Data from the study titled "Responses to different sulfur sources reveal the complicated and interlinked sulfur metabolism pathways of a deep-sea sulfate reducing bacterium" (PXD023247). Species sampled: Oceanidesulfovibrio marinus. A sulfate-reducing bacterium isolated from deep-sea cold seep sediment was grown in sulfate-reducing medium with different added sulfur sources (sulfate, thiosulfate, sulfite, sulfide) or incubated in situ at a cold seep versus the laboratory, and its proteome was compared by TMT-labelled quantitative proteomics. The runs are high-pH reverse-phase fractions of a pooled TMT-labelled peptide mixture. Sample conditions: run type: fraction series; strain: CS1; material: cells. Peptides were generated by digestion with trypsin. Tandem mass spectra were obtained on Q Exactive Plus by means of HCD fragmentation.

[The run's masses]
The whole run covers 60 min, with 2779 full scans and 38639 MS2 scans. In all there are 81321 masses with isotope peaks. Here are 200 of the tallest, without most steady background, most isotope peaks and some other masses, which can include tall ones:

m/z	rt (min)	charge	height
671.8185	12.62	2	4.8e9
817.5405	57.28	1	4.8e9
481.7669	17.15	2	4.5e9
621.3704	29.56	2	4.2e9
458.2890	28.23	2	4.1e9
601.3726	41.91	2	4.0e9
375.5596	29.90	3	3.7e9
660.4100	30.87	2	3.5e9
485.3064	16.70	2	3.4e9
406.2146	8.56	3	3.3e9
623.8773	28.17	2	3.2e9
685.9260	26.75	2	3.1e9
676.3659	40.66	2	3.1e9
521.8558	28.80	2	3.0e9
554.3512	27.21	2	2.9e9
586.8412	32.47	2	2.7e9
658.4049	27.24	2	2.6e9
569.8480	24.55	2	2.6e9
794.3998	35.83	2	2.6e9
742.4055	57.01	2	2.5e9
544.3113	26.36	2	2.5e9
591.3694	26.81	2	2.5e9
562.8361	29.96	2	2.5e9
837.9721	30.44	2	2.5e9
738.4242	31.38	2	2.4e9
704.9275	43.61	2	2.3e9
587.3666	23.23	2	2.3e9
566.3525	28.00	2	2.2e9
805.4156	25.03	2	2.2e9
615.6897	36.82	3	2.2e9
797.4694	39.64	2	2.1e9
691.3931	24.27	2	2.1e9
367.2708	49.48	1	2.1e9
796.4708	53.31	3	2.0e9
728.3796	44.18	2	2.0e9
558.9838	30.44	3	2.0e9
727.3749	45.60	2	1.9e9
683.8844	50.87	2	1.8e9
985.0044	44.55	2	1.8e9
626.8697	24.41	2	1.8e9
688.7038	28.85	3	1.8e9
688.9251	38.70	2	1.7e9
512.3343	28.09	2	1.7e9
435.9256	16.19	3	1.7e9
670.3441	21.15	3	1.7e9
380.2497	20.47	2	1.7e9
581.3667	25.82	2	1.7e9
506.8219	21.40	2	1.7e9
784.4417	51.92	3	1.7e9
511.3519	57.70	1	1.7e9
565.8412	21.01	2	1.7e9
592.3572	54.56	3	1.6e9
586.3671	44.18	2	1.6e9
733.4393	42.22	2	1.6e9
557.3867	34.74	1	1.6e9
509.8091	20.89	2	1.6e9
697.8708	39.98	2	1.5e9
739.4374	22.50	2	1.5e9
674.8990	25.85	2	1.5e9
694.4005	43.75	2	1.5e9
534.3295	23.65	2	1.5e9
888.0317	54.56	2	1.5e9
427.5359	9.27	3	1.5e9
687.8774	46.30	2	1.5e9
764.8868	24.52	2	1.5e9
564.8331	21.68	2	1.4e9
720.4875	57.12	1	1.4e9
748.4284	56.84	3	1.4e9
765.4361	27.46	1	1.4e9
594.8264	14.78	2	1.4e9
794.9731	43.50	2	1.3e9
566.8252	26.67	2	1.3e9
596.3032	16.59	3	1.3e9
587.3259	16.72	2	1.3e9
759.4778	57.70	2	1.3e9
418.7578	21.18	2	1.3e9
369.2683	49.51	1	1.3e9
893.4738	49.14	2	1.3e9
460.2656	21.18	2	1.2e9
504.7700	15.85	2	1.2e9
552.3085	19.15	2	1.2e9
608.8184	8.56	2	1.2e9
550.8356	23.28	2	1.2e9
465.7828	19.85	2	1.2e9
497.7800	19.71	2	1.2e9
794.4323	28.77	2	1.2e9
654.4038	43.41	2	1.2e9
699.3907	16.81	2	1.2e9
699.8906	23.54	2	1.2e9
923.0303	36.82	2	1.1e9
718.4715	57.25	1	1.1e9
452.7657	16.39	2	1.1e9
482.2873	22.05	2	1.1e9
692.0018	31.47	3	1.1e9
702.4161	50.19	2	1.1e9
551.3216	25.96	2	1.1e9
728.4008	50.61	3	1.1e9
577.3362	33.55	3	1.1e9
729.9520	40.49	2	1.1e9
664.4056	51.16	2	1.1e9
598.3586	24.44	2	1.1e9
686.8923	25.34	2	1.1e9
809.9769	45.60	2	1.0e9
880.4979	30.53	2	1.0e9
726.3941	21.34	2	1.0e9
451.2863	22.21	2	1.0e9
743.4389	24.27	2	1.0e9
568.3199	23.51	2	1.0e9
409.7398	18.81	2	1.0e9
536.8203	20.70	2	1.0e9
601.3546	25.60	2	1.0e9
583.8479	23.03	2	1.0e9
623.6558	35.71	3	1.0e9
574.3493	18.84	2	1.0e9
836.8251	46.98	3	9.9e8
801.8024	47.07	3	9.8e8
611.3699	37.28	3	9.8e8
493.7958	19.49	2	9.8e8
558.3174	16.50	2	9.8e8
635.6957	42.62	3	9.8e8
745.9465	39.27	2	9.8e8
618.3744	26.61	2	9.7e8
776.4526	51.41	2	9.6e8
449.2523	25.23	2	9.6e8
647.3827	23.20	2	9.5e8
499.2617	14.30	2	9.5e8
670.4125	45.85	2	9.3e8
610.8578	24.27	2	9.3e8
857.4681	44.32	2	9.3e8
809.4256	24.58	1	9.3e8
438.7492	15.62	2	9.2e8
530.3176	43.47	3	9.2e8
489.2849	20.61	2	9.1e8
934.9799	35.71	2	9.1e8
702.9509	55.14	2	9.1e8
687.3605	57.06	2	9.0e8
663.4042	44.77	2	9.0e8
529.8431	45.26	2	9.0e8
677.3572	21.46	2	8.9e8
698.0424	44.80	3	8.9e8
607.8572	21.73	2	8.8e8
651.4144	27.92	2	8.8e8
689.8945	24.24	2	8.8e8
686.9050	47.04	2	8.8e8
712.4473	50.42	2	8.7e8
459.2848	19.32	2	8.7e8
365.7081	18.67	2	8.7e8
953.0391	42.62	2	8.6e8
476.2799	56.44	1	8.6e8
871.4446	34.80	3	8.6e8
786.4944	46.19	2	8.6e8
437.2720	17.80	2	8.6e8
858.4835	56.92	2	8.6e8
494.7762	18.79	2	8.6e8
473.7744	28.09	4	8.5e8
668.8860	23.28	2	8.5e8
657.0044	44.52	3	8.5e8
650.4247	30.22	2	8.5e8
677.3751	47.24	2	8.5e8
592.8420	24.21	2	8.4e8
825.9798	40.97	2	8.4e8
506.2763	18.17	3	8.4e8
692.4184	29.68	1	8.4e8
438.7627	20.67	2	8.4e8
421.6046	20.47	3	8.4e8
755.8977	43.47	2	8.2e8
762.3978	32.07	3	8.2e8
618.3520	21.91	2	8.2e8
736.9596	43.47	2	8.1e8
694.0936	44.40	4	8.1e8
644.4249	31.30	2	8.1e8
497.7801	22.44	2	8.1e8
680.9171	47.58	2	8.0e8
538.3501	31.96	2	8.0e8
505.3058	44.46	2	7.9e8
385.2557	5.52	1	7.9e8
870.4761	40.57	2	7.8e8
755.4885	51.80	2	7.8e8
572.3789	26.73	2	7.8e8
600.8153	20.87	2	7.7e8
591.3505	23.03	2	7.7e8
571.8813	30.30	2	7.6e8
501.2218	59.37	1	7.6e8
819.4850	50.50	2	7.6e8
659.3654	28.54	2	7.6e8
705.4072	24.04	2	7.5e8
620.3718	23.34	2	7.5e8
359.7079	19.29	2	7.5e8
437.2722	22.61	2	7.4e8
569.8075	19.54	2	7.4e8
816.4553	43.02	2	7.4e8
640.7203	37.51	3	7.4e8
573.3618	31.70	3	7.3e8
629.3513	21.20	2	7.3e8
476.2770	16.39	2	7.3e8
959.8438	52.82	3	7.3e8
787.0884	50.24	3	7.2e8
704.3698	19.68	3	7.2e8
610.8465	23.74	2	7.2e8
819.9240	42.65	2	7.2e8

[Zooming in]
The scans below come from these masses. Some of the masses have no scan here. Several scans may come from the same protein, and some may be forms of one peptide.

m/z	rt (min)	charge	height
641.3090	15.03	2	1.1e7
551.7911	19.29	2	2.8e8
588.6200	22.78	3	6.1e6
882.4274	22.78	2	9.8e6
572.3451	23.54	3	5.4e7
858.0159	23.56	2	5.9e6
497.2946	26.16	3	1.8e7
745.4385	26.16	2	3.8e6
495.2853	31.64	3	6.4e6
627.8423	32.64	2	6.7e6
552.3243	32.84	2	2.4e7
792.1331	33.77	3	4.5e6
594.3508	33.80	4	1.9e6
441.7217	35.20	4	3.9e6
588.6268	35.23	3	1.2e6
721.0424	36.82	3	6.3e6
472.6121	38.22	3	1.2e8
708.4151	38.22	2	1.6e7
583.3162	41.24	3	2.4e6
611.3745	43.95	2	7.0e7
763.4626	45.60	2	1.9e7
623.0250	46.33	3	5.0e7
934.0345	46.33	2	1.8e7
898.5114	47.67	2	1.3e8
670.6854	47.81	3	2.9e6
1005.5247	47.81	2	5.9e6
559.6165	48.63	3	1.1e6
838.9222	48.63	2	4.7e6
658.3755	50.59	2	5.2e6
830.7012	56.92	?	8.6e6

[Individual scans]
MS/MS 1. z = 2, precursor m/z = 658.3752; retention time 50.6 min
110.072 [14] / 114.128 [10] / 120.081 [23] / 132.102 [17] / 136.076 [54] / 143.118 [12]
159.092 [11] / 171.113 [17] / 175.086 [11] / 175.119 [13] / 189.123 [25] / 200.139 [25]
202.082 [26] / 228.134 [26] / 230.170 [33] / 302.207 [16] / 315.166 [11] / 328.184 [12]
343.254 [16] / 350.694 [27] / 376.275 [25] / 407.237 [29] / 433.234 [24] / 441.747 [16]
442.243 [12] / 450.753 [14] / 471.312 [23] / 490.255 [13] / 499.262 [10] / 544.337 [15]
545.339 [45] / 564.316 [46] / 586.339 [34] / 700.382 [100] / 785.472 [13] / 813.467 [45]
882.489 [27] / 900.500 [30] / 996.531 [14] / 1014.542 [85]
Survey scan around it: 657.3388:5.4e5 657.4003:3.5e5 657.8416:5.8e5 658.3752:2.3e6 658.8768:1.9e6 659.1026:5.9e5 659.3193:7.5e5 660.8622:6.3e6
Assignments: [(132.102, "y1 +L"), (189.123, "y2 +G"), (302.207, "y3 +L"), (343.254, "b1 +[TMT6plex]-L"), (471.312, "b2 +Q"), (586.339, "b3 +D"), (700.382, "b4 +N"), (813.467, "b5 +L"), (900.500, "b6 +S"), (1014.542, "b7 +N"), (171.113, "y2-H2O"), (882.489, "b6-H2O"), (996.531, "b7-H2O"), (785.472, "a5"), (200.139, "int. NL-CO"), (202.082, "int. SN"), (228.134, "int. NL"), (315.166, "int. NLS"), (230.170, "whole tag")]
Best match: [TMT6plex]-LQDNLSNLGL
Match confidence: firm, 99%
Source protein: 6-phosphofructokinase (DQK91_11620, A0A6P1ZFA1)

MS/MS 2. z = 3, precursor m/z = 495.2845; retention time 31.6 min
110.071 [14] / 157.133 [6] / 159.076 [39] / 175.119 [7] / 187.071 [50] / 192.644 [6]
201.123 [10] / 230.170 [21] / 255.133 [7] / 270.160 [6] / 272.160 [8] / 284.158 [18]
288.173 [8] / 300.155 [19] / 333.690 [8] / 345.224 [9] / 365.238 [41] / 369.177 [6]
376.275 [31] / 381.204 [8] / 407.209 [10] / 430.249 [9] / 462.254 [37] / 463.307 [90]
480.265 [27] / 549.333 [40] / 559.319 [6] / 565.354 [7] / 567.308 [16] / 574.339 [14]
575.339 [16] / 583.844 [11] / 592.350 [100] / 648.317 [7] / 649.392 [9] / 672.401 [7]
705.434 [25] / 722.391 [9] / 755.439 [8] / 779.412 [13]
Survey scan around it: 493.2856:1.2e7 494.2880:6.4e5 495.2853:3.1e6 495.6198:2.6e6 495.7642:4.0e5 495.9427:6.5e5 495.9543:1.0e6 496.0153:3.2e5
Assignments: [(376.275, "y1 +K[TMT6plex]"), (463.307, "y2 +S"), (592.350, "y3 +E"), (705.434, "y4 +I"), (779.412, "b5"), (574.339, "y3-H2O"), (272.160, "int. AIS"), (230.170, "whole tag")]
Best match: [TMT6plex]-DAISYIESK[TMT6plex]
Match confidence: good, 90%
Source protein: Acyl carrier protein (acpP, A0A6P1ZI38)

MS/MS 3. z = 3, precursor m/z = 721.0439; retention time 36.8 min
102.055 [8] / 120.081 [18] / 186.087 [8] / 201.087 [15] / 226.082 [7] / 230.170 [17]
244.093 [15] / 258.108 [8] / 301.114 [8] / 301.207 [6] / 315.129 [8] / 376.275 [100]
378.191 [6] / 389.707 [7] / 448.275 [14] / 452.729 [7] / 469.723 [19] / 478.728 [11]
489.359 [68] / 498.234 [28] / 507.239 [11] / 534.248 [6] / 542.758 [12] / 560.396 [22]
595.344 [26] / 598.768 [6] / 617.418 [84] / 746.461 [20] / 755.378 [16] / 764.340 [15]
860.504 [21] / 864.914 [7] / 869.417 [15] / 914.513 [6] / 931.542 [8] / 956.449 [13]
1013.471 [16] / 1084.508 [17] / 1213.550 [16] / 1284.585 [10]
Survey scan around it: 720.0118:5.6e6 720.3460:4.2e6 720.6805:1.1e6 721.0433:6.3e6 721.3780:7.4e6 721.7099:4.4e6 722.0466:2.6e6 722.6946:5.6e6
Assignments: none
Best match: none found

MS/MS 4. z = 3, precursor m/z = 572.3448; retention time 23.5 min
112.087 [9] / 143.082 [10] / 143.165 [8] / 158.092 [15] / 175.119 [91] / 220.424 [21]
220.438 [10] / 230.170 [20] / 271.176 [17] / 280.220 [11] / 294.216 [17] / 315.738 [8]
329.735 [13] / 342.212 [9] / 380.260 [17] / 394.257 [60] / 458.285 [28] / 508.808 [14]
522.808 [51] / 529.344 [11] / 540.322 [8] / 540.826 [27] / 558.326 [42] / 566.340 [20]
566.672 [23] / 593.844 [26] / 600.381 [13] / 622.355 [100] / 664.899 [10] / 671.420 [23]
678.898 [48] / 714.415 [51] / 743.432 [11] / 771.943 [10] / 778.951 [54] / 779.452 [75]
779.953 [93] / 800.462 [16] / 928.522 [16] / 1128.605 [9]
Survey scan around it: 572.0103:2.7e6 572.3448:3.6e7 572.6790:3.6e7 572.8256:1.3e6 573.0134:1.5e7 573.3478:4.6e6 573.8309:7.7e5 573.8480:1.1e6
Assignments: [(175.119, "y1 +R"), (529.344, "y5"), (600.381, "y6 +A"), (671.420, "y7 +A"), (800.462, "y8 +E"), (928.522, "y9 +Q"), (1128.605, "y11 +AE"), (294.216, "b1^2+ +[TMT6plex]-K[TMT6plex]"), (329.735, "b2^2+ +A"), (394.257, "b3^2+ +E"), (458.285, "b4^2+ +Q"), (522.808, "b5^2+ +E"), (558.326, "b6^2+ +A"), (593.844, "b7^2+ +A"), (622.355, "b8^2+ +G"), (678.898, "b9^2+ +I"), (714.415, "b10^2+ +A"), (158.092, "y1-NH3"), (271.176, "y2-NH3"), (342.212, "y3-NH3"), (566.340, "prec-H2O^3+"), (566.672, "prec-NH3^3+"), (143.082, "int. AA"), (112.087, "imm R-NH3"), (230.170, "whole tag")]
Best match: [TMT6plex]-K[TMT6plex]AEQEAAGIALR
Match confidence: firm, 99%
Source protein: Ribonuclease 3 (rnc, A0ABX6NE23)

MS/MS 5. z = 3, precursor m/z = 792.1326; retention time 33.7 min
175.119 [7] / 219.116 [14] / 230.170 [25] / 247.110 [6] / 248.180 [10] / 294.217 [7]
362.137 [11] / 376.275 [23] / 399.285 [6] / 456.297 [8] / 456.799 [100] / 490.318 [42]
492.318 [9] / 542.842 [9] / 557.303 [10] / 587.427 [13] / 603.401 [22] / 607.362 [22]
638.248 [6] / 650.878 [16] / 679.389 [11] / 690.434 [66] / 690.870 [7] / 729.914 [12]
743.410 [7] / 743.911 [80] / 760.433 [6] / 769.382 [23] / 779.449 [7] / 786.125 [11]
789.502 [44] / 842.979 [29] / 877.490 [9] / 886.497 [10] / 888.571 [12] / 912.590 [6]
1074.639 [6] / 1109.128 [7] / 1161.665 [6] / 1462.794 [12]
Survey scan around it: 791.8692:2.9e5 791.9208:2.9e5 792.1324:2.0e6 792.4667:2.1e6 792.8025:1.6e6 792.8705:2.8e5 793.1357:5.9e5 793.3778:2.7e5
Assignments: [(376.275, "y1 +K[TMT6plex]"), (490.318, "y2 +N"), (603.401, "y3 +L"), (690.434, "y4 +S"), (789.502, "y5 +V"), (888.571, "y6 +V"), (1074.639, "y8 +GE"), (1161.665, "y9 +S"), (1462.794, "y12 +ATE"), (587.427, "b1 +[TMT6plex]-K[TMT6plex]"), (294.217, "b1^2+"), (399.285, "b3^2+ +PI"), (912.590, "b4 +N[Deamidated]"), (456.799, "b4^2+"), (492.318, "b5^2+ +A"), (542.842, "b6^2+ +T"), (607.362, "b7^2+ +E"), (650.878, "b8^2+ +S"), (679.389, "b9^2+ +G"), (743.911, "b10^2+ +E"), (842.979, "b12^2+ +VV"), (886.497, "b13^2+ +S"), (877.490, "b13-H2O^2+"), (786.125, "prec-H2O^3+"), (230.170, "whole tag")]
Best match: [TMT6plex]-K[TMT6plex]PIN[Deamidated]ATESGEVVSLNK[TMT6plex]
Match confidence: firm, 99%
Source protein: Biotin attachment protein (E8L03_05445, A0ABX6NCS3)

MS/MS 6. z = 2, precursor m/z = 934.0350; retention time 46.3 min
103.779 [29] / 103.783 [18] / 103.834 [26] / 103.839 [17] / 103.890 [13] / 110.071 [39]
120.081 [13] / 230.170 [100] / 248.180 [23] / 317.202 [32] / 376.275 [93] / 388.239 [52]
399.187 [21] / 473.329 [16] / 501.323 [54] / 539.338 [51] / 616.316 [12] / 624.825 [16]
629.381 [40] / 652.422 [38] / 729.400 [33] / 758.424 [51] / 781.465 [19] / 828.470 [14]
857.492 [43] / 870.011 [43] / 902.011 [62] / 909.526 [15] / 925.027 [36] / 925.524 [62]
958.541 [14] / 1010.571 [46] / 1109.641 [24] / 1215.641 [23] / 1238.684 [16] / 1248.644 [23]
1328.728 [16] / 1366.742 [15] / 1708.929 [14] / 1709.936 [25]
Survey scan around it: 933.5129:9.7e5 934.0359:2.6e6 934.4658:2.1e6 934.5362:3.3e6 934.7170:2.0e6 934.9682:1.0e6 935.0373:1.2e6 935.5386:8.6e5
Assignments: [(376.275, "y1 +K[TMT6plex]"), (539.338, "y2 +Y"), (652.422, "y3 +L"), (781.465, "y4 +E"), (909.526, "y5 +Q"), (1010.571, "y6 +T"), (1109.641, "y7 +V"), (1238.684, "y8 +E"), (1366.742, "y9 +Q"), (317.202, "b1 +[TMT6plex]-S"), (388.239, "b2 +A"), (501.323, "b3 +L"), (629.381, "b4 +Q"), (758.424, "b5 +E"), (857.492, "b6 +V"), (958.541, "b7 +T"), (1215.641, "b9 +QE"), (1328.728, "b10 +L"), (473.329, "a3"), (925.027, "prec-H2O^2+"), (925.524, "prec-NH3^2+"), (230.170, "whole tag")]
Best match: [TMT6plex]-SALQEVTQELYK[TMT6plex]
Match confidence: firm, 99%
Source protein: Ribonuclease 3 (rnc, A0ABX6NE23)

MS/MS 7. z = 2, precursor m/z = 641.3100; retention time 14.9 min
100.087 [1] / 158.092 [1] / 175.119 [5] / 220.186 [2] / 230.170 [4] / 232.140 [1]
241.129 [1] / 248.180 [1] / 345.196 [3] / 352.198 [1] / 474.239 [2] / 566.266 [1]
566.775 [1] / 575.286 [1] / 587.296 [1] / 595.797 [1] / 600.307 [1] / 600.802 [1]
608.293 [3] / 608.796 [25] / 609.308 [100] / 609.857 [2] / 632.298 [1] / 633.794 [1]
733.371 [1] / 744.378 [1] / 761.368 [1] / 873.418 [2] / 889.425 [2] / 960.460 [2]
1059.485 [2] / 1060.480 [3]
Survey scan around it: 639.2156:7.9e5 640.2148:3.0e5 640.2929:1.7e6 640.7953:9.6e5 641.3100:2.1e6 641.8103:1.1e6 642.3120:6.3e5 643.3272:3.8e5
Assignments: [(175.119, "y1 +R"), (345.196, "b1 +[TMT6plex]-D"), (474.239, "b2 +E"), (575.286, "b3 +T"), (761.368, "b4 +W"), (889.425, "b5 +Q"), (960.460, "b6 +A"), (158.092, "y1-NH3"), (744.378, "y6-CH4SO"), (873.418, "y7-CH4SO"), (733.371, "a4"), (609.308, "prec-CH4SO^2+"), (632.298, "prec-H2O^2+"), (230.170, "whole tag")]
Best match: [TMT6plex]-DETWQAM[Oxidation]R
Match confidence: good, 90%
Source protein: Thioredoxin domain-containing protein (E8L03_17265, A0ABX6NIV0)

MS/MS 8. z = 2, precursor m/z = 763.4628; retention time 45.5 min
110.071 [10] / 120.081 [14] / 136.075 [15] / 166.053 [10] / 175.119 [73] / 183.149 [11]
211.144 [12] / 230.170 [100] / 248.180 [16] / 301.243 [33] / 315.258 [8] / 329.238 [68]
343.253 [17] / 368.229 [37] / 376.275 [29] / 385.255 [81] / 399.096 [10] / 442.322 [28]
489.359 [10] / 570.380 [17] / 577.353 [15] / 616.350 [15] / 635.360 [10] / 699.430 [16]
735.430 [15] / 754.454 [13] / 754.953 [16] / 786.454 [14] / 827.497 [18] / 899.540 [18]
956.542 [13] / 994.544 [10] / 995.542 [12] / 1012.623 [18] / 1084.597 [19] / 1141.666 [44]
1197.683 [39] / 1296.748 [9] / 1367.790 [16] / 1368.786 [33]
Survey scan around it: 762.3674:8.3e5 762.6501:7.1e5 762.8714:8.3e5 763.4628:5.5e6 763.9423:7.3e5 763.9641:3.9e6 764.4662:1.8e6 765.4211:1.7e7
Assignments: [(175.119, "y1 +R"), (385.255, "y3 +PI"), (827.497, "y7"), (956.542, "y8 +E"), (1084.597, "y9 +Q"), (1197.683, "y10 +L"), (329.238, "b1 +[TMT6plex]-V"), (442.322, "b2 +L"), (570.380, "b3 +Q"), (786.454, "b5 +ES"), (899.540, "b6 +I"), (1012.623, "b7 +L"), (1141.666, "b8 +E"), (368.229, "y3-NH3"), (301.243, "a1"), (754.454, "prec-H2O^2+"), (754.953, "prec-NH3^2+"), (183.149, "int. PI-CO"), (211.144, "int. PI"), (230.170, "whole tag")]
Best match: [TMT6plex]-VLQESILEPIR
Match confidence: firm, 99%
Source protein: Dihydrodipicolinate synthase family protein (DQK91_15275, A0A6P1ZHI1)

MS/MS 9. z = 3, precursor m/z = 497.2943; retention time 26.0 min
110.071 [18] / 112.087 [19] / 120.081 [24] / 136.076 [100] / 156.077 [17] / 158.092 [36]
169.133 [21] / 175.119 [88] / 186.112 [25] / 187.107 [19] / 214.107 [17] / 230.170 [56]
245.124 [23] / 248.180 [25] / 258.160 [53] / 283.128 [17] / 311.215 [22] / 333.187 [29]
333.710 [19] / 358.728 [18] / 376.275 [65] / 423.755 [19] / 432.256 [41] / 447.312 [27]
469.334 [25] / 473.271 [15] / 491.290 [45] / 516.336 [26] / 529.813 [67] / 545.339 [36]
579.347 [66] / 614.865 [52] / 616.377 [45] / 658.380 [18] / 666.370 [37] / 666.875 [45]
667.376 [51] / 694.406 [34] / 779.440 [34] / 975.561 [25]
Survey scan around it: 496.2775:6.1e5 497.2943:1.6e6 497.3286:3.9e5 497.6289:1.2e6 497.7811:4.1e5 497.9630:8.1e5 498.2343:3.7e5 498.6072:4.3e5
Assignments: [(175.119, "y1 +R"), (333.187, "y3 +AS"), (432.256, "y4 +V"), (545.339, "y5 +L"), (616.377, "y6 +A"), (779.440, "y7 +Y"), (975.561, "y9 +PV"), (258.160, "b2^2+ +[TMT6plex]-ER"), (473.271, "b6^2+"), (529.813, "b7^2+ +L"), (579.347, "b8^2+ +V"), (614.865, "b9^2+ +A"), (658.380, "b10^2+ +S"), (158.092, "y1-NH3"), (245.124, "y2-NH3"), (694.406, "b4-NH3"), (491.290, "prec-H2O^3+"), (112.087, "imm R-NH3"), (136.076, "imm Y"), (230.170, "whole tag")]
Best match: [TMT6plex]-ERPVYALVASR
Match confidence: firm, 99%
Source protein: Ribonuclease 3 (rnc, A0ABX6NE23)

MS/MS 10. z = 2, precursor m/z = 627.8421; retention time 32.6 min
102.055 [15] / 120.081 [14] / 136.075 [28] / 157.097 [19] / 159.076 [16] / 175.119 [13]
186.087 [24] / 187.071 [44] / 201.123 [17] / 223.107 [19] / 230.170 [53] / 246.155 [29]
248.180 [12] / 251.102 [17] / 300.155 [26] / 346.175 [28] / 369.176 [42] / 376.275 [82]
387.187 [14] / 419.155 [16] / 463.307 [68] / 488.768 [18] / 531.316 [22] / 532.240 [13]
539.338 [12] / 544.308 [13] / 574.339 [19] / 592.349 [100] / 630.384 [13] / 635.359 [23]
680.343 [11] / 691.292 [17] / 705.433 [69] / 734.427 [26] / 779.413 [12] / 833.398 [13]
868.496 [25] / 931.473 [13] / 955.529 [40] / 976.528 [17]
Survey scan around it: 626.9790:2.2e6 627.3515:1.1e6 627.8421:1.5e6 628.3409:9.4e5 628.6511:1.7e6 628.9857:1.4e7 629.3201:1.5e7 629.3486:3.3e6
Against scan 2, this peptide measures about 229.16 Da lighter. The peaks in common include scan 2's y1, y2, y3 and y4.
Assignments: [(376.275, "y1 +K[TMT6plex]"), (463.307, "y2 +S"), (592.349, "y3 +E"), (705.433, "y4 +I"), (868.496, "y5 +Y"), (955.529, "y6 +S"), (187.071, "b2 +DA"), (300.155, "b3 +I"), (387.187, "b4 +S"), (574.339, "y3-H2O"), (369.176, "b4-H2O"), (532.240, "b5-H2O"), (159.076, "a2"), (201.123, "int. IS"), (223.107, "int. SY-CO"), (251.102, "int. SY"), (102.055, "imm E"), (136.075, "imm Y"), (230.170, "whole tag")]
Best match: DAISYIESK[TMT6plex]
Match confidence: firm, 99%
Source protein: Acyl carrier protein (acpP, A0A6P1ZI38)

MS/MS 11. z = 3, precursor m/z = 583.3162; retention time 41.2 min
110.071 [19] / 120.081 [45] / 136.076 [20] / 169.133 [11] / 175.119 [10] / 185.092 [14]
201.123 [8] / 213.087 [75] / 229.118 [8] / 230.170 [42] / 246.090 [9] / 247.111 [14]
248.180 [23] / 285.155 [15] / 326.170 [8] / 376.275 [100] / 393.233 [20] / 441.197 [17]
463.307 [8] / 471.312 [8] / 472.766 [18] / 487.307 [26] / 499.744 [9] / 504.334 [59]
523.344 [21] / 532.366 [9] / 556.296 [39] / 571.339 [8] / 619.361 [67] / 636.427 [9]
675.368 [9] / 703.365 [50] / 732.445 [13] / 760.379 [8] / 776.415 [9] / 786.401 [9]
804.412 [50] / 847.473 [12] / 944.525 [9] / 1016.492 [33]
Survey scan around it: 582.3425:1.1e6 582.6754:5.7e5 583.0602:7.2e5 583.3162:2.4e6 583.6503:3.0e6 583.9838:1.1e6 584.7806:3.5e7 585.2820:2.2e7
Assignments: [(376.275, "y1 +K[TMT6plex]"), (504.334, "y2 +Q"), (619.361, "y3 +D"), (732.445, "y4 +I"), (847.473, "y5 +D"), (944.525, "y6 +P"), (472.766, "y6^2+"), (393.233, "b1 +[TMT6plex]-Y"), (556.296, "b2 +Y"), (703.365, "b3 +F"), (804.412, "b4 +T"), (1016.492, "b6 +PD"), (487.307, "y2-NH3"), (786.401, "b4-H2O"), (675.368, "a3"), (776.415, "a4"), (185.092, "int. PD-CO"), (201.123, "int. DI-CO"), (213.087, "int. PD"), (229.118, "int. DI"), (326.170, "int. PDI"), (441.197, "int. PDID"), (120.081, "imm F"), (136.076, "imm Y"), (230.170, "whole tag")]
Best match: [TMT6plex]-YYFTPDIDQK[TMT6plex]
Match confidence: firm, 99%
Source protein: Biotin attachment protein (E8L03_05445, A0ABX6NCS3)

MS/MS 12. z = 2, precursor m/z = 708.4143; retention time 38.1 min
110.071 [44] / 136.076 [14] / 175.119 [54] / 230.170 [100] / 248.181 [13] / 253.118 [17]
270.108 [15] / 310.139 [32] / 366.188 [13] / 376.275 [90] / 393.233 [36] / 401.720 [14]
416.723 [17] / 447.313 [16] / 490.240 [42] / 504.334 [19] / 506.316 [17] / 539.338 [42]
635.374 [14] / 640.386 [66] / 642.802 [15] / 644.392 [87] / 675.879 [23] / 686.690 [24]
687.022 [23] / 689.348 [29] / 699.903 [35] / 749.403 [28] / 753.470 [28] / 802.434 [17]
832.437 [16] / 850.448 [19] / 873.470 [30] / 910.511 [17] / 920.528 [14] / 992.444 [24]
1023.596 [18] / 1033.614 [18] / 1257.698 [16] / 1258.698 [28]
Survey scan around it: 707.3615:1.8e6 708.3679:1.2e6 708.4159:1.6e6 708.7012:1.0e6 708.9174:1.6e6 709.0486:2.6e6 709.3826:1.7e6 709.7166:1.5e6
Assignments: [(175.119, "y1 +R"), (910.511, "y8"), (1023.596, "y9 +L"), (393.233, "b1 +[TMT6plex]-Y"), (506.316, "b2 +L"), (920.528, "b6"), (1033.614, "b7 +L"), (366.188, "y3-NH3"), (699.903, "prec-NH3^2+"), (110.071, "imm H"), (136.076, "imm Y"), (230.170, "whole tag")]
Best match: [TMT6plex]-YLAETLLHAR
Match confidence: firm, 99%
Source protein: Thioredoxin domain-containing protein (E8L03_17265, A0ABX6NIV0)

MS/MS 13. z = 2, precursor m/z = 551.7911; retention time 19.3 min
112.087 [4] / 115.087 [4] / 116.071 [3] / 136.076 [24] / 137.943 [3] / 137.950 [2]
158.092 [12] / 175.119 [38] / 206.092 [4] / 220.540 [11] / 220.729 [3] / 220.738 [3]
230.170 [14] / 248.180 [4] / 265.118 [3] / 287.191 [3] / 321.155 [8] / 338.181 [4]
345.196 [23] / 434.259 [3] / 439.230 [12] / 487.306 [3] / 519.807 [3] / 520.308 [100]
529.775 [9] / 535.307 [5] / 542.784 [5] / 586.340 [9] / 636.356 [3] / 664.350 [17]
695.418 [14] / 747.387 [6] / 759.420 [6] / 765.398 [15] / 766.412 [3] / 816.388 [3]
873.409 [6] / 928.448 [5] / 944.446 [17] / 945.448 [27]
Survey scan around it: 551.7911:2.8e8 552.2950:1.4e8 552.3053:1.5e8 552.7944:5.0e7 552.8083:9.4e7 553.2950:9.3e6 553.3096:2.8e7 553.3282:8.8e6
Assignments: [(175.119, "y1 +R"), (338.181, "y2 +Y"), (439.230, "y3 +T"), (816.388, "y6 +FTE"), (287.191, "b1 +[TMT6plex]-G"), (434.259, "b2 +F"), (535.307, "b3 +T"), (664.350, "b4 +E"), (765.398, "b5 +T"), (158.092, "y1-NH3"), (321.155, "y2-NH3"), (747.387, "b5-H2O"), (636.356, "a4"), (542.784, "prec-H2O^2+"), (112.087, "imm R-NH3"), (136.076, "imm Y"), (230.170, "whole tag")]
Best match: [TMT6plex]-GFTETYR
Match confidence: firm, 99%
Source protein: P-II family nitrogen regulator (DQK91_05065, A0A6P1ZLM6)

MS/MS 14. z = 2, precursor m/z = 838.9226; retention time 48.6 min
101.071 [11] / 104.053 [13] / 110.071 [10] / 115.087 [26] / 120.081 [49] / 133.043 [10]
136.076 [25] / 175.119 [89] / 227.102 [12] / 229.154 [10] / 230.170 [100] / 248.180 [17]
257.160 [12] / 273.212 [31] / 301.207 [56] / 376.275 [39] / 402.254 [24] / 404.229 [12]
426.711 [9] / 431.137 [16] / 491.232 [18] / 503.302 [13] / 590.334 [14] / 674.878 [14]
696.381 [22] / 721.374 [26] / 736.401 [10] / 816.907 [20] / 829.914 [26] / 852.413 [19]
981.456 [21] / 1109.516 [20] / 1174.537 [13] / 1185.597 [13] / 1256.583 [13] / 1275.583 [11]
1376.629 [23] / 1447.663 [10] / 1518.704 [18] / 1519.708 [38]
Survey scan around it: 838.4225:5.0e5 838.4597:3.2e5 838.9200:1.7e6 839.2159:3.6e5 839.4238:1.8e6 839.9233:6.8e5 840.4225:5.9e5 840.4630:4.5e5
Assignments: [(175.119, "y1 +R"), (696.381, "y5"), (1174.537, "y9"), (1275.583, "y10 +T"), (1376.629, "y11 +T"), (301.207, "b1 +[TMT6plex]-A"), (402.254, "b2 +T"), (503.302, "b3 +T"), (590.334, "b4 +S"), (721.374, "b5 +M"), (852.413, "b6 +M"), (981.456, "b7 +E"), (1109.516, "b8 +Q"), (1256.583, "b9 +F"), (257.160, "y2-NH3"), (404.229, "y3-NH3"), (273.212, "a1"), (829.914, "prec-H2O^2+"), (101.071, "imm Q"), (104.053, "imm M"), (120.081, "imm F"), (230.170, "whole tag")]
Best match: [TMT6plex]-ATTSMMEQFFVR
Match confidence: firm, 99%
Source protein: Dihydrodipicolinate synthase family protein (DQK91_15275, A0A6P1ZHI1)

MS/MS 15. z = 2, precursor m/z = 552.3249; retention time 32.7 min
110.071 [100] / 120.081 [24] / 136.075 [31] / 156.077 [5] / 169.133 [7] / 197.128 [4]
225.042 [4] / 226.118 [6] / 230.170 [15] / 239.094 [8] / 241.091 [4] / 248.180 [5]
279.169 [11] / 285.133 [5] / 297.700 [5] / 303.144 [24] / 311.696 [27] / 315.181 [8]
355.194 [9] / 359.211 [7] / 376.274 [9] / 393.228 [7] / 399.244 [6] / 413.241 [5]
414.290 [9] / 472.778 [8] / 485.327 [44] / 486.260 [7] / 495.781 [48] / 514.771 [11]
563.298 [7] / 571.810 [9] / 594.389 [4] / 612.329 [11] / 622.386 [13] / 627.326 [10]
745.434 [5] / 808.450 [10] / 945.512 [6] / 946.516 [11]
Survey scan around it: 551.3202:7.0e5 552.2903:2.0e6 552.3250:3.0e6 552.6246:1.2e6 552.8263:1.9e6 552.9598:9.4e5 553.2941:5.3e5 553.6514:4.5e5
Assignments: none
Best match: no confident match

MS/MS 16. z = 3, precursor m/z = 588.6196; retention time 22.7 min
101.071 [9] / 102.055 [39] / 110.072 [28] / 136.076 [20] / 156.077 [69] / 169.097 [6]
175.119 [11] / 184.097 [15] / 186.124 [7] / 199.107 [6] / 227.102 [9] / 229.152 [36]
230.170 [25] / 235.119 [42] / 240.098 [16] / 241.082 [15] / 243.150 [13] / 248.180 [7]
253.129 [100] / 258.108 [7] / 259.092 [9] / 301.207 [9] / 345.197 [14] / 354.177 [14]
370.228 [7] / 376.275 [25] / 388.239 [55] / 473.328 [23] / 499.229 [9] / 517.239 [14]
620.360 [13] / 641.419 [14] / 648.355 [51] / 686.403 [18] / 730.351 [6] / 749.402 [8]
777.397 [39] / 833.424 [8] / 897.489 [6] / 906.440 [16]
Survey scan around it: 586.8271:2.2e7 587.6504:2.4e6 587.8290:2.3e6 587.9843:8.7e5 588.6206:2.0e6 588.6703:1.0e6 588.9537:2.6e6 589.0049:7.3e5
Assignments: [(156.077, "y1 +H"), (253.129, "y2 +P"), (354.177, "y3 +T"), (517.239, "y4 +Y"), (730.351, "y6 +NV"), (301.207, "b1 +[TMT6plex]-A"), (388.239, "b2 +S"), (648.355, "b4 +PY"), (777.397, "b5 +E"), (906.440, "b6 +E"), (235.119, "y2-H2O"), (499.229, "y4-H2O"), (370.228, "b2-H2O"), (620.360, "a4"), (749.402, "a5"), (199.107, "int. TP"), (240.098, "int. EQ-H2O"), (241.082, "int. EE-H2O"), (258.108, "int. EQ"), (259.092, "int. EE"), (101.071, "imm Q"), (102.055, "imm E"), (110.072, "imm H"), (136.076, "imm Y"), (230.170, "whole tag")]
Best match: [TMT6plex]-ASPYEEQNVYTPH
Match confidence: firm, 99%
Source protein: Biotin attachment protein (E8L03_05445, A0ABX6NCS3)

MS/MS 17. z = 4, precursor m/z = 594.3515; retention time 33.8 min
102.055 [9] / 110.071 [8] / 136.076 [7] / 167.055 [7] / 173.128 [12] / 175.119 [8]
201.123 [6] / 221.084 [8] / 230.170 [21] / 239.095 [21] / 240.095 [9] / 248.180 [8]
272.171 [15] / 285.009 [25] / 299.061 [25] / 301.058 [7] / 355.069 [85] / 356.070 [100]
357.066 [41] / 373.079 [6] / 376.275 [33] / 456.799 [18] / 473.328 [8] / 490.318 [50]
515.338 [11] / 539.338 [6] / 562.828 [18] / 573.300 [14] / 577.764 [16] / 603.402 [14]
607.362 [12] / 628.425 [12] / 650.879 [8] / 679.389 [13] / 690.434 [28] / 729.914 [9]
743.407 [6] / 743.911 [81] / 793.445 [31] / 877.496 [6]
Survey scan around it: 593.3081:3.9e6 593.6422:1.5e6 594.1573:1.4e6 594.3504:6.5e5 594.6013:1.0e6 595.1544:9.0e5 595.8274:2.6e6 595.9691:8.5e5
Same neutral mass as scan 5, in a different charge state and at about the same time. The peaks in common include that scan's b7^2+, b8^2+, b9^2+, b10^2+, y1, y2, y3 and y4.
Assignments: [(376.275, "y1 +K[TMT6plex]"), (490.318, "y2 +N"), (603.402, "y3 +L"), (690.434, "y4 +S"), (456.799, "b4^2+"), (607.362, "b7^2+ +ATE"), (650.879, "b8^2+ +S"), (679.389, "b9^2+ +G"), (743.911, "b10^2+ +E"), (793.445, "b11^2+ +V"), (877.496, "b13-H2O^2+"), (102.055, "imm E"), (230.170, "whole tag")]
Best match: [TMT6plex]-K[TMT6plex]PIN[Deamidated]ATESGEVVSLNK[TMT6plex]
Match confidence: good, 95%
Source protein: Biotin attachment protein (E8L03_05445, A0ABX6NCS3)

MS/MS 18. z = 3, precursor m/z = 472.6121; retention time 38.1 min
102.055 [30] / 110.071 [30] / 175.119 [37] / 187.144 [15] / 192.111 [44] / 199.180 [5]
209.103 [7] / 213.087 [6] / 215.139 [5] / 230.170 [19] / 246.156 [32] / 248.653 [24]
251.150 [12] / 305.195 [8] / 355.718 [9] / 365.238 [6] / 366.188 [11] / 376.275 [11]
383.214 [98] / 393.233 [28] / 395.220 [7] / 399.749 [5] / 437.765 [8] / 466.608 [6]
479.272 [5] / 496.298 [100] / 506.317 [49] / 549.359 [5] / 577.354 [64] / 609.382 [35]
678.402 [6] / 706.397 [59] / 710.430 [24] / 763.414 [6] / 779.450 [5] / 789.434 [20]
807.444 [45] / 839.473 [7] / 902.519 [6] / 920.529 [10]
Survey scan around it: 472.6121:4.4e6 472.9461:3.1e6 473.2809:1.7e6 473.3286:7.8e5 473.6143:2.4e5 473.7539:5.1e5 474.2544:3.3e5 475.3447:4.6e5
Same neutral mass as scan 12, in a different charge state and at about the same time. Shared peaks include scan 12's b1, b2, b6 and y1.
Assignments: [(175.119, "y1 +R"), (246.156, "y2 +A"), (383.214, "y3 +H"), (192.111, "y3^2+"), (496.298, "y4 +L"), (248.653, "y4^2+"), (609.382, "y5 +L"), (305.195, "y5^2+"), (710.430, "y6 +T"), (355.718, "y6^2+"), (839.473, "y7 +E"), (393.233, "b1 +[TMT6plex]-Y"), (506.317, "b2 +L"), (577.354, "b3 +A"), (706.397, "b4 +E"), (807.444, "b5 +T"), (920.529, "b6 +L"), (366.188, "y3-NH3"), (479.272, "y4-NH3"), (789.434, "b5-H2O"), (902.519, "b6-H2O"), (365.238, "a1"), (549.359, "a3"), (678.402, "a4"), (779.450, "a5"), (466.608, "prec-H2O^3+"), (187.144, "int. TL-CO"), (209.103, "int. HA"), (215.139, "int. TL"), (251.150, "int. LH"), (102.055, "imm E"), (110.071, "imm H"), (230.170, "whole tag")]
Best match: [TMT6plex]-YLAETLLHAR
Match confidence: firm, 99%
Source protein: Thioredoxin domain-containing protein (E8L03_17265, A0ABX6NIV0)

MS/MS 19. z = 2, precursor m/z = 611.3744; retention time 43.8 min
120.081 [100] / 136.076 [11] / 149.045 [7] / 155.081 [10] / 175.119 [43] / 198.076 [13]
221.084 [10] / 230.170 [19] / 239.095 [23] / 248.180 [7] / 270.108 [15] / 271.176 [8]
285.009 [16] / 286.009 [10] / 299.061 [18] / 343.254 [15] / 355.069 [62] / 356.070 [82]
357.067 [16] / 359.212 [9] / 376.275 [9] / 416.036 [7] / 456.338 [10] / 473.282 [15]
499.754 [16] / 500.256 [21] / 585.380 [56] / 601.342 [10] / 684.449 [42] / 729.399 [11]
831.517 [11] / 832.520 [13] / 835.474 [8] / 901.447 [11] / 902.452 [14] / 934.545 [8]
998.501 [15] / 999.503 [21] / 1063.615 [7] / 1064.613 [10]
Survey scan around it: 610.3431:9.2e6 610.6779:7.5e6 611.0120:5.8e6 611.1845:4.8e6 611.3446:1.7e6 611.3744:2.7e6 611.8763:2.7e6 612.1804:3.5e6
Assignments: [(175.119, "y1 +R"), (359.212, "b1 +[TMT6plex]-E"), (835.474, "b5"), (934.545, "b6 +V"), (271.176, "y2-NH3"), (136.076, "imm Y"), (230.170, "whole tag")]
Best match: [TMT6plex]-EVLTYVLR
Match confidence: good, 90%
Source protein: Thioredoxin domain-containing protein (E8L03_17265, A0ABX6NIV0)
Probable second peptide in the scan: [TMT6plex]-IIEVFPGDQQGQIR, charge 3, m/z 610.35; its peaks: b2 456.338, y4 473.282, b3 585.380, y5 601.342, b4 684.449, y6 729.399, b5 831.517, y8 901.447, y9 998.501

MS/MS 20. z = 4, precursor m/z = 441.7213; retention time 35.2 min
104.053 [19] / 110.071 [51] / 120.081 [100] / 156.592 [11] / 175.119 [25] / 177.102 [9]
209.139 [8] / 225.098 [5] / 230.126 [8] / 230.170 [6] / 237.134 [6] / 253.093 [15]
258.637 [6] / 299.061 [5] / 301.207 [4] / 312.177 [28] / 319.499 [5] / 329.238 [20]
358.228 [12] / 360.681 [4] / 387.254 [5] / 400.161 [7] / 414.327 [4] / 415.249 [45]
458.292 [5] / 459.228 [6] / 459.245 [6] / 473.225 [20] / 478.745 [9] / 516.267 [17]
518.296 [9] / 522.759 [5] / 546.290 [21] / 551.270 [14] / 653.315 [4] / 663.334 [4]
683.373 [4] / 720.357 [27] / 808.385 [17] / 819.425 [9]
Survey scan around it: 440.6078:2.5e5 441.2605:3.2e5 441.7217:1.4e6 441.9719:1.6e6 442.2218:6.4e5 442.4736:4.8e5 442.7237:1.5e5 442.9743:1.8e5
Assignments: [(175.119, "y1 +R"), (312.177, "y2 +H"), (156.592, "y2^2+"), (459.245, "y3 +F"), (230.126, "y3^2+"), (516.267, "y4 +G"), (258.637, "y4^2+"), (663.334, "y5 +F"), (720.357, "y6 +G"), (360.681, "y6^2+"), (819.425, "y7 +V"), (478.745, "y8^2+ +H"), (319.499, "y8^3+"), (301.207, "b1 +[TMT6plex]-A"), (358.228, "b2 +G"), (415.249, "b3 +G"), (546.290, "b4 +M"), (808.385, "b6 +FD"), (473.225, "b7^2+ +H"), (522.759, "b8^2+ +V"), (551.270, "b9^2+ +G"), (653.315, "b11^2+ +FG"), (387.254, "a3"), (518.296, "a4"), (209.139, "int. HV-CO"), (225.098, "int. DH-CO"), (237.134, "int. HV"), (253.093, "int. DH"), (400.161, "int. FDH"), (104.053, "imm M"), (110.071, "imm H"), (120.081, "imm F"), (230.170, "whole tag")]
Best match: [TMT6plex]-AGGMFDHVGFGFHR
Match confidence: firm, 99%
Source protein: Thioredoxin domain-containing protein (E8L03_17265, A0ABX6NIV0)

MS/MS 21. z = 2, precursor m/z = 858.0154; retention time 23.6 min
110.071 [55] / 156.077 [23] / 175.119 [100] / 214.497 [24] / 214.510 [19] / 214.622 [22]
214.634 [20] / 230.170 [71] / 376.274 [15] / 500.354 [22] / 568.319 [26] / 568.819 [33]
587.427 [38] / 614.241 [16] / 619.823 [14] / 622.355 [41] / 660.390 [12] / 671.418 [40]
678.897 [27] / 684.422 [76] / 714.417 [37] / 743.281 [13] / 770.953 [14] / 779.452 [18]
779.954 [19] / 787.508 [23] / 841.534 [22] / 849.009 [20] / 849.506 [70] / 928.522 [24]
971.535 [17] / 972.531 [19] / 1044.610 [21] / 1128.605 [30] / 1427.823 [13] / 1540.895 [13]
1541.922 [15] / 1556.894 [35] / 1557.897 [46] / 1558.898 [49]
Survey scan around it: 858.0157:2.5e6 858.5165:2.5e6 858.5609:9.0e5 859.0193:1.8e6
The same neutral mass as scan 4, at another charge and at about the same time. Recurring here: scan 4's b8^2+, b9^2+, b10^2+, y1, y7, y9 and y11.
Assignments: [(175.119, "y1 +R"), (671.418, "y7"), (928.522, "y9 +QE"), (1128.605, "y11 +AE"), (587.427, "b1 +[TMT6plex]-K[TMT6plex]"), (787.508, "b3 +AE"), (1044.610, "b5 +QE"), (622.355, "b8^2+ +AAG"), (678.897, "b9^2+ +I"), (1427.823, "b10 +A"), (714.417, "b10^2+"), (1540.895, "b11 +L"), (770.953, "b11^2+"), (849.009, "prec-H2O^2+"), (849.506, "prec-NH3^2+"), (230.170, "whole tag")]
Best match: [TMT6plex]-K[TMT6plex]AEQEAAGIALR
Match confidence: firm, 99%
Source protein: Ribonuclease 3 (rnc, A0ABX6NE23)

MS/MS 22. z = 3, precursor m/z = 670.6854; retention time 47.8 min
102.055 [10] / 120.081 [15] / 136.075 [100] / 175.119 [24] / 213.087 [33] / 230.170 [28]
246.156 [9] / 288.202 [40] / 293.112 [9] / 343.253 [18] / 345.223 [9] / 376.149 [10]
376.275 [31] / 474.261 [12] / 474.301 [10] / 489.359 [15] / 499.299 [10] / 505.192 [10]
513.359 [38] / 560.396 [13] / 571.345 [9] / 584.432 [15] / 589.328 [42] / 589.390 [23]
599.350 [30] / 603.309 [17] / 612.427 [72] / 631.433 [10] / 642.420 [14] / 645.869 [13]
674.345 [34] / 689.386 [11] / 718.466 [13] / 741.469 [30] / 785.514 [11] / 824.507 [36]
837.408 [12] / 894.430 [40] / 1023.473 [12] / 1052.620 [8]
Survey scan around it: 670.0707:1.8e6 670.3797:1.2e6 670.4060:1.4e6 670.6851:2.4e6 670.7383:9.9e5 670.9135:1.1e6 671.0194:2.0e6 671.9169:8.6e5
Assignments: [(175.119, "y1 +R"), (246.156, "y2 +A"), (345.223, "y3 +V"), (474.261, "y4 +E"), (603.309, "y5 +E"), (674.345, "y6 +A"), (837.408, "y7 +Y"), (894.430, "y8 +G"), (1023.473, "y9 +E"), (343.253, "b1 +[TMT6plex]-L"), (513.359, "b3 +LG"), (612.427, "b4 +V"), (824.507, "b6 +PD"), (584.432, "a4"), (213.087, "int. PD"), (293.112, "int. YE"), (376.149, "int. PDY"), (505.192, "int. PDYE"), (102.055, "imm E"), (136.075, "imm Y"), (230.170, "whole tag")]
Best match: [TMT6plex]-LLGVPDYEGYAEEVAR
Match confidence: firm, 99%
Source protein: Thioredoxin domain-containing protein (E8L03_17265, A0ABX6NIV0)

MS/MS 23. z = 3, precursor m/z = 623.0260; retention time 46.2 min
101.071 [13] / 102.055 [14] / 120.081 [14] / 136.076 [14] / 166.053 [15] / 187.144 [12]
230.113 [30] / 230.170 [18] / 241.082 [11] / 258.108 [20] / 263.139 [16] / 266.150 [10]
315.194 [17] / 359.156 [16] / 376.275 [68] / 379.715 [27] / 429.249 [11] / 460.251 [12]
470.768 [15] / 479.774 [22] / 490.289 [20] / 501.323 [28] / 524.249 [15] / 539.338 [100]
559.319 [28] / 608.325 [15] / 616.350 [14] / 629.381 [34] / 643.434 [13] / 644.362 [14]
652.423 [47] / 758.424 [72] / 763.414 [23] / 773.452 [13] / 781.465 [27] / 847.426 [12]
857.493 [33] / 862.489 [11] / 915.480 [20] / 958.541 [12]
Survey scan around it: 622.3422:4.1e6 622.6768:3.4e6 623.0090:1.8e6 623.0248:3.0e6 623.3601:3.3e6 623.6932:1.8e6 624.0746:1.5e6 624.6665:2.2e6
The same neutral mass as scan 6, at another charge and at about the same time. Shared peaks include scan 6's b4, b5, b6, b7, y1, y2, y3 and y4.
Assignments: [(376.275, "y1 +K[TMT6plex]"), (539.338, "y2 +Y"), (652.423, "y3 +L"), (781.465, "y4 +E"), (501.323, "b3 +[TMT6plex]-SAL"), (629.381, "b4 +Q"), (758.424, "b5 +E"), (857.493, "b6 +V"), (958.541, "b7 +T"), (230.113, "int. TQ"), (258.108, "int. QE"), (359.156, "int. TQE"), (101.071, "imm Q"), (102.055, "imm E"), (136.076, "imm Y"), (230.170, "whole tag")]
Best match: [TMT6plex]-SALQEVTQELYK[TMT6plex]
Match confidence: firm, 99%
Source protein: Ribonuclease 3 (rnc, A0ABX6NE23)

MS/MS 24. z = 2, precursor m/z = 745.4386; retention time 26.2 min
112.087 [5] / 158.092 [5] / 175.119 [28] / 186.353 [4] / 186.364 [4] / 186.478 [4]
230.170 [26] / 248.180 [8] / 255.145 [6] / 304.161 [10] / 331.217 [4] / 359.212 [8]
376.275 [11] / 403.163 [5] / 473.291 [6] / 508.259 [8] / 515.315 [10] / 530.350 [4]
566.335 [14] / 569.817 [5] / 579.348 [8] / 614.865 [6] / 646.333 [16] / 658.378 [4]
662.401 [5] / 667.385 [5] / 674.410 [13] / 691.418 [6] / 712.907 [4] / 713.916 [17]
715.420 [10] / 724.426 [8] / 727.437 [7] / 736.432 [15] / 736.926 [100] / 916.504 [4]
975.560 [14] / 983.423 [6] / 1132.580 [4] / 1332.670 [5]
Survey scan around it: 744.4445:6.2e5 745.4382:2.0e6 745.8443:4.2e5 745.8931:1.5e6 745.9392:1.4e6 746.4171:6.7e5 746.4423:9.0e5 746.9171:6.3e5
The same neutral mass as scan 9, at another charge and at about the same time. Recurring here: scan 9's b8^2+, b9^2+, b10^2+, y1 and y9.
Assignments: [(175.119, "y1 +R"), (975.560, "y9"), (566.335, "y10^2+ +R"), (359.212, "b1 +[TMT6plex]-E"), (515.315, "b2 +R"), (579.348, "b8^2+"), (614.865, "b9^2+ +A"), (658.378, "b10^2+ +S"), (158.092, "y1-NH3"), (331.217, "a1"), (736.432, "prec-H2O^2+"), (736.926, "prec-NH3^2+"), (112.087, "imm R-NH3"), (230.170, "whole tag")]
Best match: [TMT6plex]-ERPVYALVASR
Match confidence: firm, 98%
Source protein: Ribonuclease 3 (rnc, A0ABX6NE23)

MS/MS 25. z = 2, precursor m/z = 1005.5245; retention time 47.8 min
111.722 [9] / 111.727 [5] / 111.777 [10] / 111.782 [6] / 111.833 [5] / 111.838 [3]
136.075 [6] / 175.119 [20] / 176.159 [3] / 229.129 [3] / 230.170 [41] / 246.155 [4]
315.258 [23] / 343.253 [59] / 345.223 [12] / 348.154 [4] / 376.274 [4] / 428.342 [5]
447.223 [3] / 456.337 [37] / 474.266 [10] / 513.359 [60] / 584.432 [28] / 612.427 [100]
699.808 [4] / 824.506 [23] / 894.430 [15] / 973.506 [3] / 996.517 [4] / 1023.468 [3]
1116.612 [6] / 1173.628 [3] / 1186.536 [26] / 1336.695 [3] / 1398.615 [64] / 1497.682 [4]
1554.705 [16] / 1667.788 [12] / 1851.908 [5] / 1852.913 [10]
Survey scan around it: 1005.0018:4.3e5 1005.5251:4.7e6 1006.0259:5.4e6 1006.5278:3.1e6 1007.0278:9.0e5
The same neutral mass as scan 22, in a different charge state and at about the same time. Shared peaks include that scan's b4, b6, y1, y2, y3, y4, y8 and y9.
Assignments: [(175.119, "y1 +R"), (246.155, "y2 +A"), (345.223, "y3 +V"), (474.266, "y4 +E"), (894.430, "y8"), (1023.468, "y9 +E"), (1186.536, "y10 +Y"), (1398.615, "y12 +PD"), (699.808, "y12^2+"), (1497.682, "y13 +V"), (1554.705, "y14 +G"), (1667.788, "y15 +L"), (343.253, "b1 +[TMT6plex]-L"), (456.337, "b2 +L"), (513.359, "b3 +G"), (612.427, "b4 +V"), (824.506, "b6 +PD"), (1116.612, "b8 +YE"), (1173.628, "b9 +G"), (1336.695, "b10 +Y"), (229.129, "y2-NH3"), (315.258, "a1"), (428.342, "a2"), (584.432, "a4"), (996.517, "prec-H2O^2+"), (136.075, "imm Y"), (230.170, "whole tag")]
Best match: [TMT6plex]-LLGVPDYEGYAEEVAR
Match confidence: firm, 99%
Source protein: Thioredoxin domain-containing protein (E8L03_17265, A0ABX6NIV0)

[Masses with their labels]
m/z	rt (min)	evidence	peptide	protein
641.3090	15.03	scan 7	[TMT6plex]-DETWQAM[Oxidation]R	Thioredoxin domain-containing protein (A0ABX6NIV0)
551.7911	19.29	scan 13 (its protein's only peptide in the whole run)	[TMT6plex]-GFTETYR	P-II family nitrogen regulator (A0A6P1ZLM6) (rests on one peptide)
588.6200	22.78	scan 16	[TMT6plex]-ASPYEEQNVYTPH	Biotin attachment protein (A0ABX6NCS3)
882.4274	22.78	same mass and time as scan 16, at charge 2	[TMT6plex]-ASPYEEQNVYTPH	Biotin attachment protein (A0ABX6NCS3)
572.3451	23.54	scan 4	[TMT6plex]-K[TMT6plex]AEQEAAGIALR	rnc
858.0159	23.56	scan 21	[TMT6plex]-K[TMT6plex]AEQEAAGIALR	rnc
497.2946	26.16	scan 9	[TMT6plex]-ERPVYALVASR	rnc
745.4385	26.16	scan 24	[TMT6plex]-ERPVYALVASR	rnc
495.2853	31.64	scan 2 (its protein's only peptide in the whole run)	[TMT6plex]-DAISYIESK[TMT6plex]	acpP (rests on one peptide)
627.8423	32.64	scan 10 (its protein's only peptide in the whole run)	DAISYIESK[TMT6plex]	acpP (rests on one peptide)
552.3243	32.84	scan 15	no label	-
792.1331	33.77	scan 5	[TMT6plex]-K[TMT6plex]PIN[Deamidated]ATESGEVVSLNK[TMT6plex]	Biotin attachment protein (A0ABX6NCS3)
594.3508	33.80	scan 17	[TMT6plex]-K[TMT6plex]PIN[Deamidated]ATESGEVVSLNK[TMT6plex]	Biotin attachment protein (A0ABX6NCS3)
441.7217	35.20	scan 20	[TMT6plex]-AGGMFDHVGFGFHR	Thioredoxin domain-containing protein (A0ABX6NIV0)
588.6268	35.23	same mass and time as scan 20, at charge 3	[TMT6plex]-AGGMFDHVGFGFHR	Thioredoxin domain-containing protein (A0ABX6NIV0)
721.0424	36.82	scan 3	no label	-
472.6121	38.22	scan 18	[TMT6plex]-YLAETLLHAR	Thioredoxin domain-containing protein (A0ABX6NIV0)
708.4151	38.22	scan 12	[TMT6plex]-YLAETLLHAR	Thioredoxin domain-containing protein (A0ABX6NIV0)
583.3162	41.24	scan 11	[TMT6plex]-YYFTPDIDQK[TMT6plex]	Biotin attachment protein (A0ABX6NCS3)
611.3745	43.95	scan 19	[TMT6plex]-EVLTYVLR	Thioredoxin domain-containing protein (A0ABX6NIV0)
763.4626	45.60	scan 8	[TMT6plex]-VLQESILEPIR	Dihydrodipicolinate synthase family protein (A0A6P1ZHI1)
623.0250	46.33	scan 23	[TMT6plex]-SALQEVTQELYK[TMT6plex]	rnc
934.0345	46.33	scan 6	[TMT6plex]-SALQEVTQELYK[TMT6plex]	rnc
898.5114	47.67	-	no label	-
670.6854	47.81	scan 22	[TMT6plex]-LLGVPDYEGYAEEVAR	Thioredoxin domain-containing protein (A0ABX6NIV0)
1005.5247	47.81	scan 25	[TMT6plex]-LLGVPDYEGYAEEVAR	Thioredoxin domain-containing protein (A0ABX6NIV0)
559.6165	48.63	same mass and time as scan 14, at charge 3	[TMT6plex]-ATTSMMEQFFVR	Dihydrodipicolinate synthase family protein (A0A6P1ZHI1)
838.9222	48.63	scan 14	[TMT6plex]-ATTSMMEQFFVR	Dihydrodipicolinate synthase family protein (A0A6P1ZHI1)
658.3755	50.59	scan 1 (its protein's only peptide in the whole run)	[TMT6plex]-LQDNLSNLGL	6-phosphofructokinase (A0A6P1ZFA1) (rests on one peptide)
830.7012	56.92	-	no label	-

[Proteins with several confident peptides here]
- Scans 4, 6, 9, 21, 23 and 24: 3 peptides of Ribonuclease 3 (rnc, A0ABX6NE23). These scans cover residues 168-190 and 219-230 of its 238 residues.
- Scans 5, 11, 16 and 17: 3 peptides of Biotin attachment protein (E8L03_05445, A0ABX6NCS3). These scans cover residues 13-25, 65-80 and 125-134 of its 216 residues.
- Scans 7, 12, 18, 19, 20, 22 and 25: 5 peptides of Thioredoxin domain-containing protein (E8L03_17265, A0ABX6NIV0). These scans cover residues 244-257, 301-308, 397-406, 570-585 and 623-630 of its 696 residues.
- Scans 8 and 14: 2 peptides of Dihydrodipicolinate synthase family protein (DQK91_15275, A0A6P1ZHI1). These scans cover residues 102-113 and 225-235 of its 290 residues.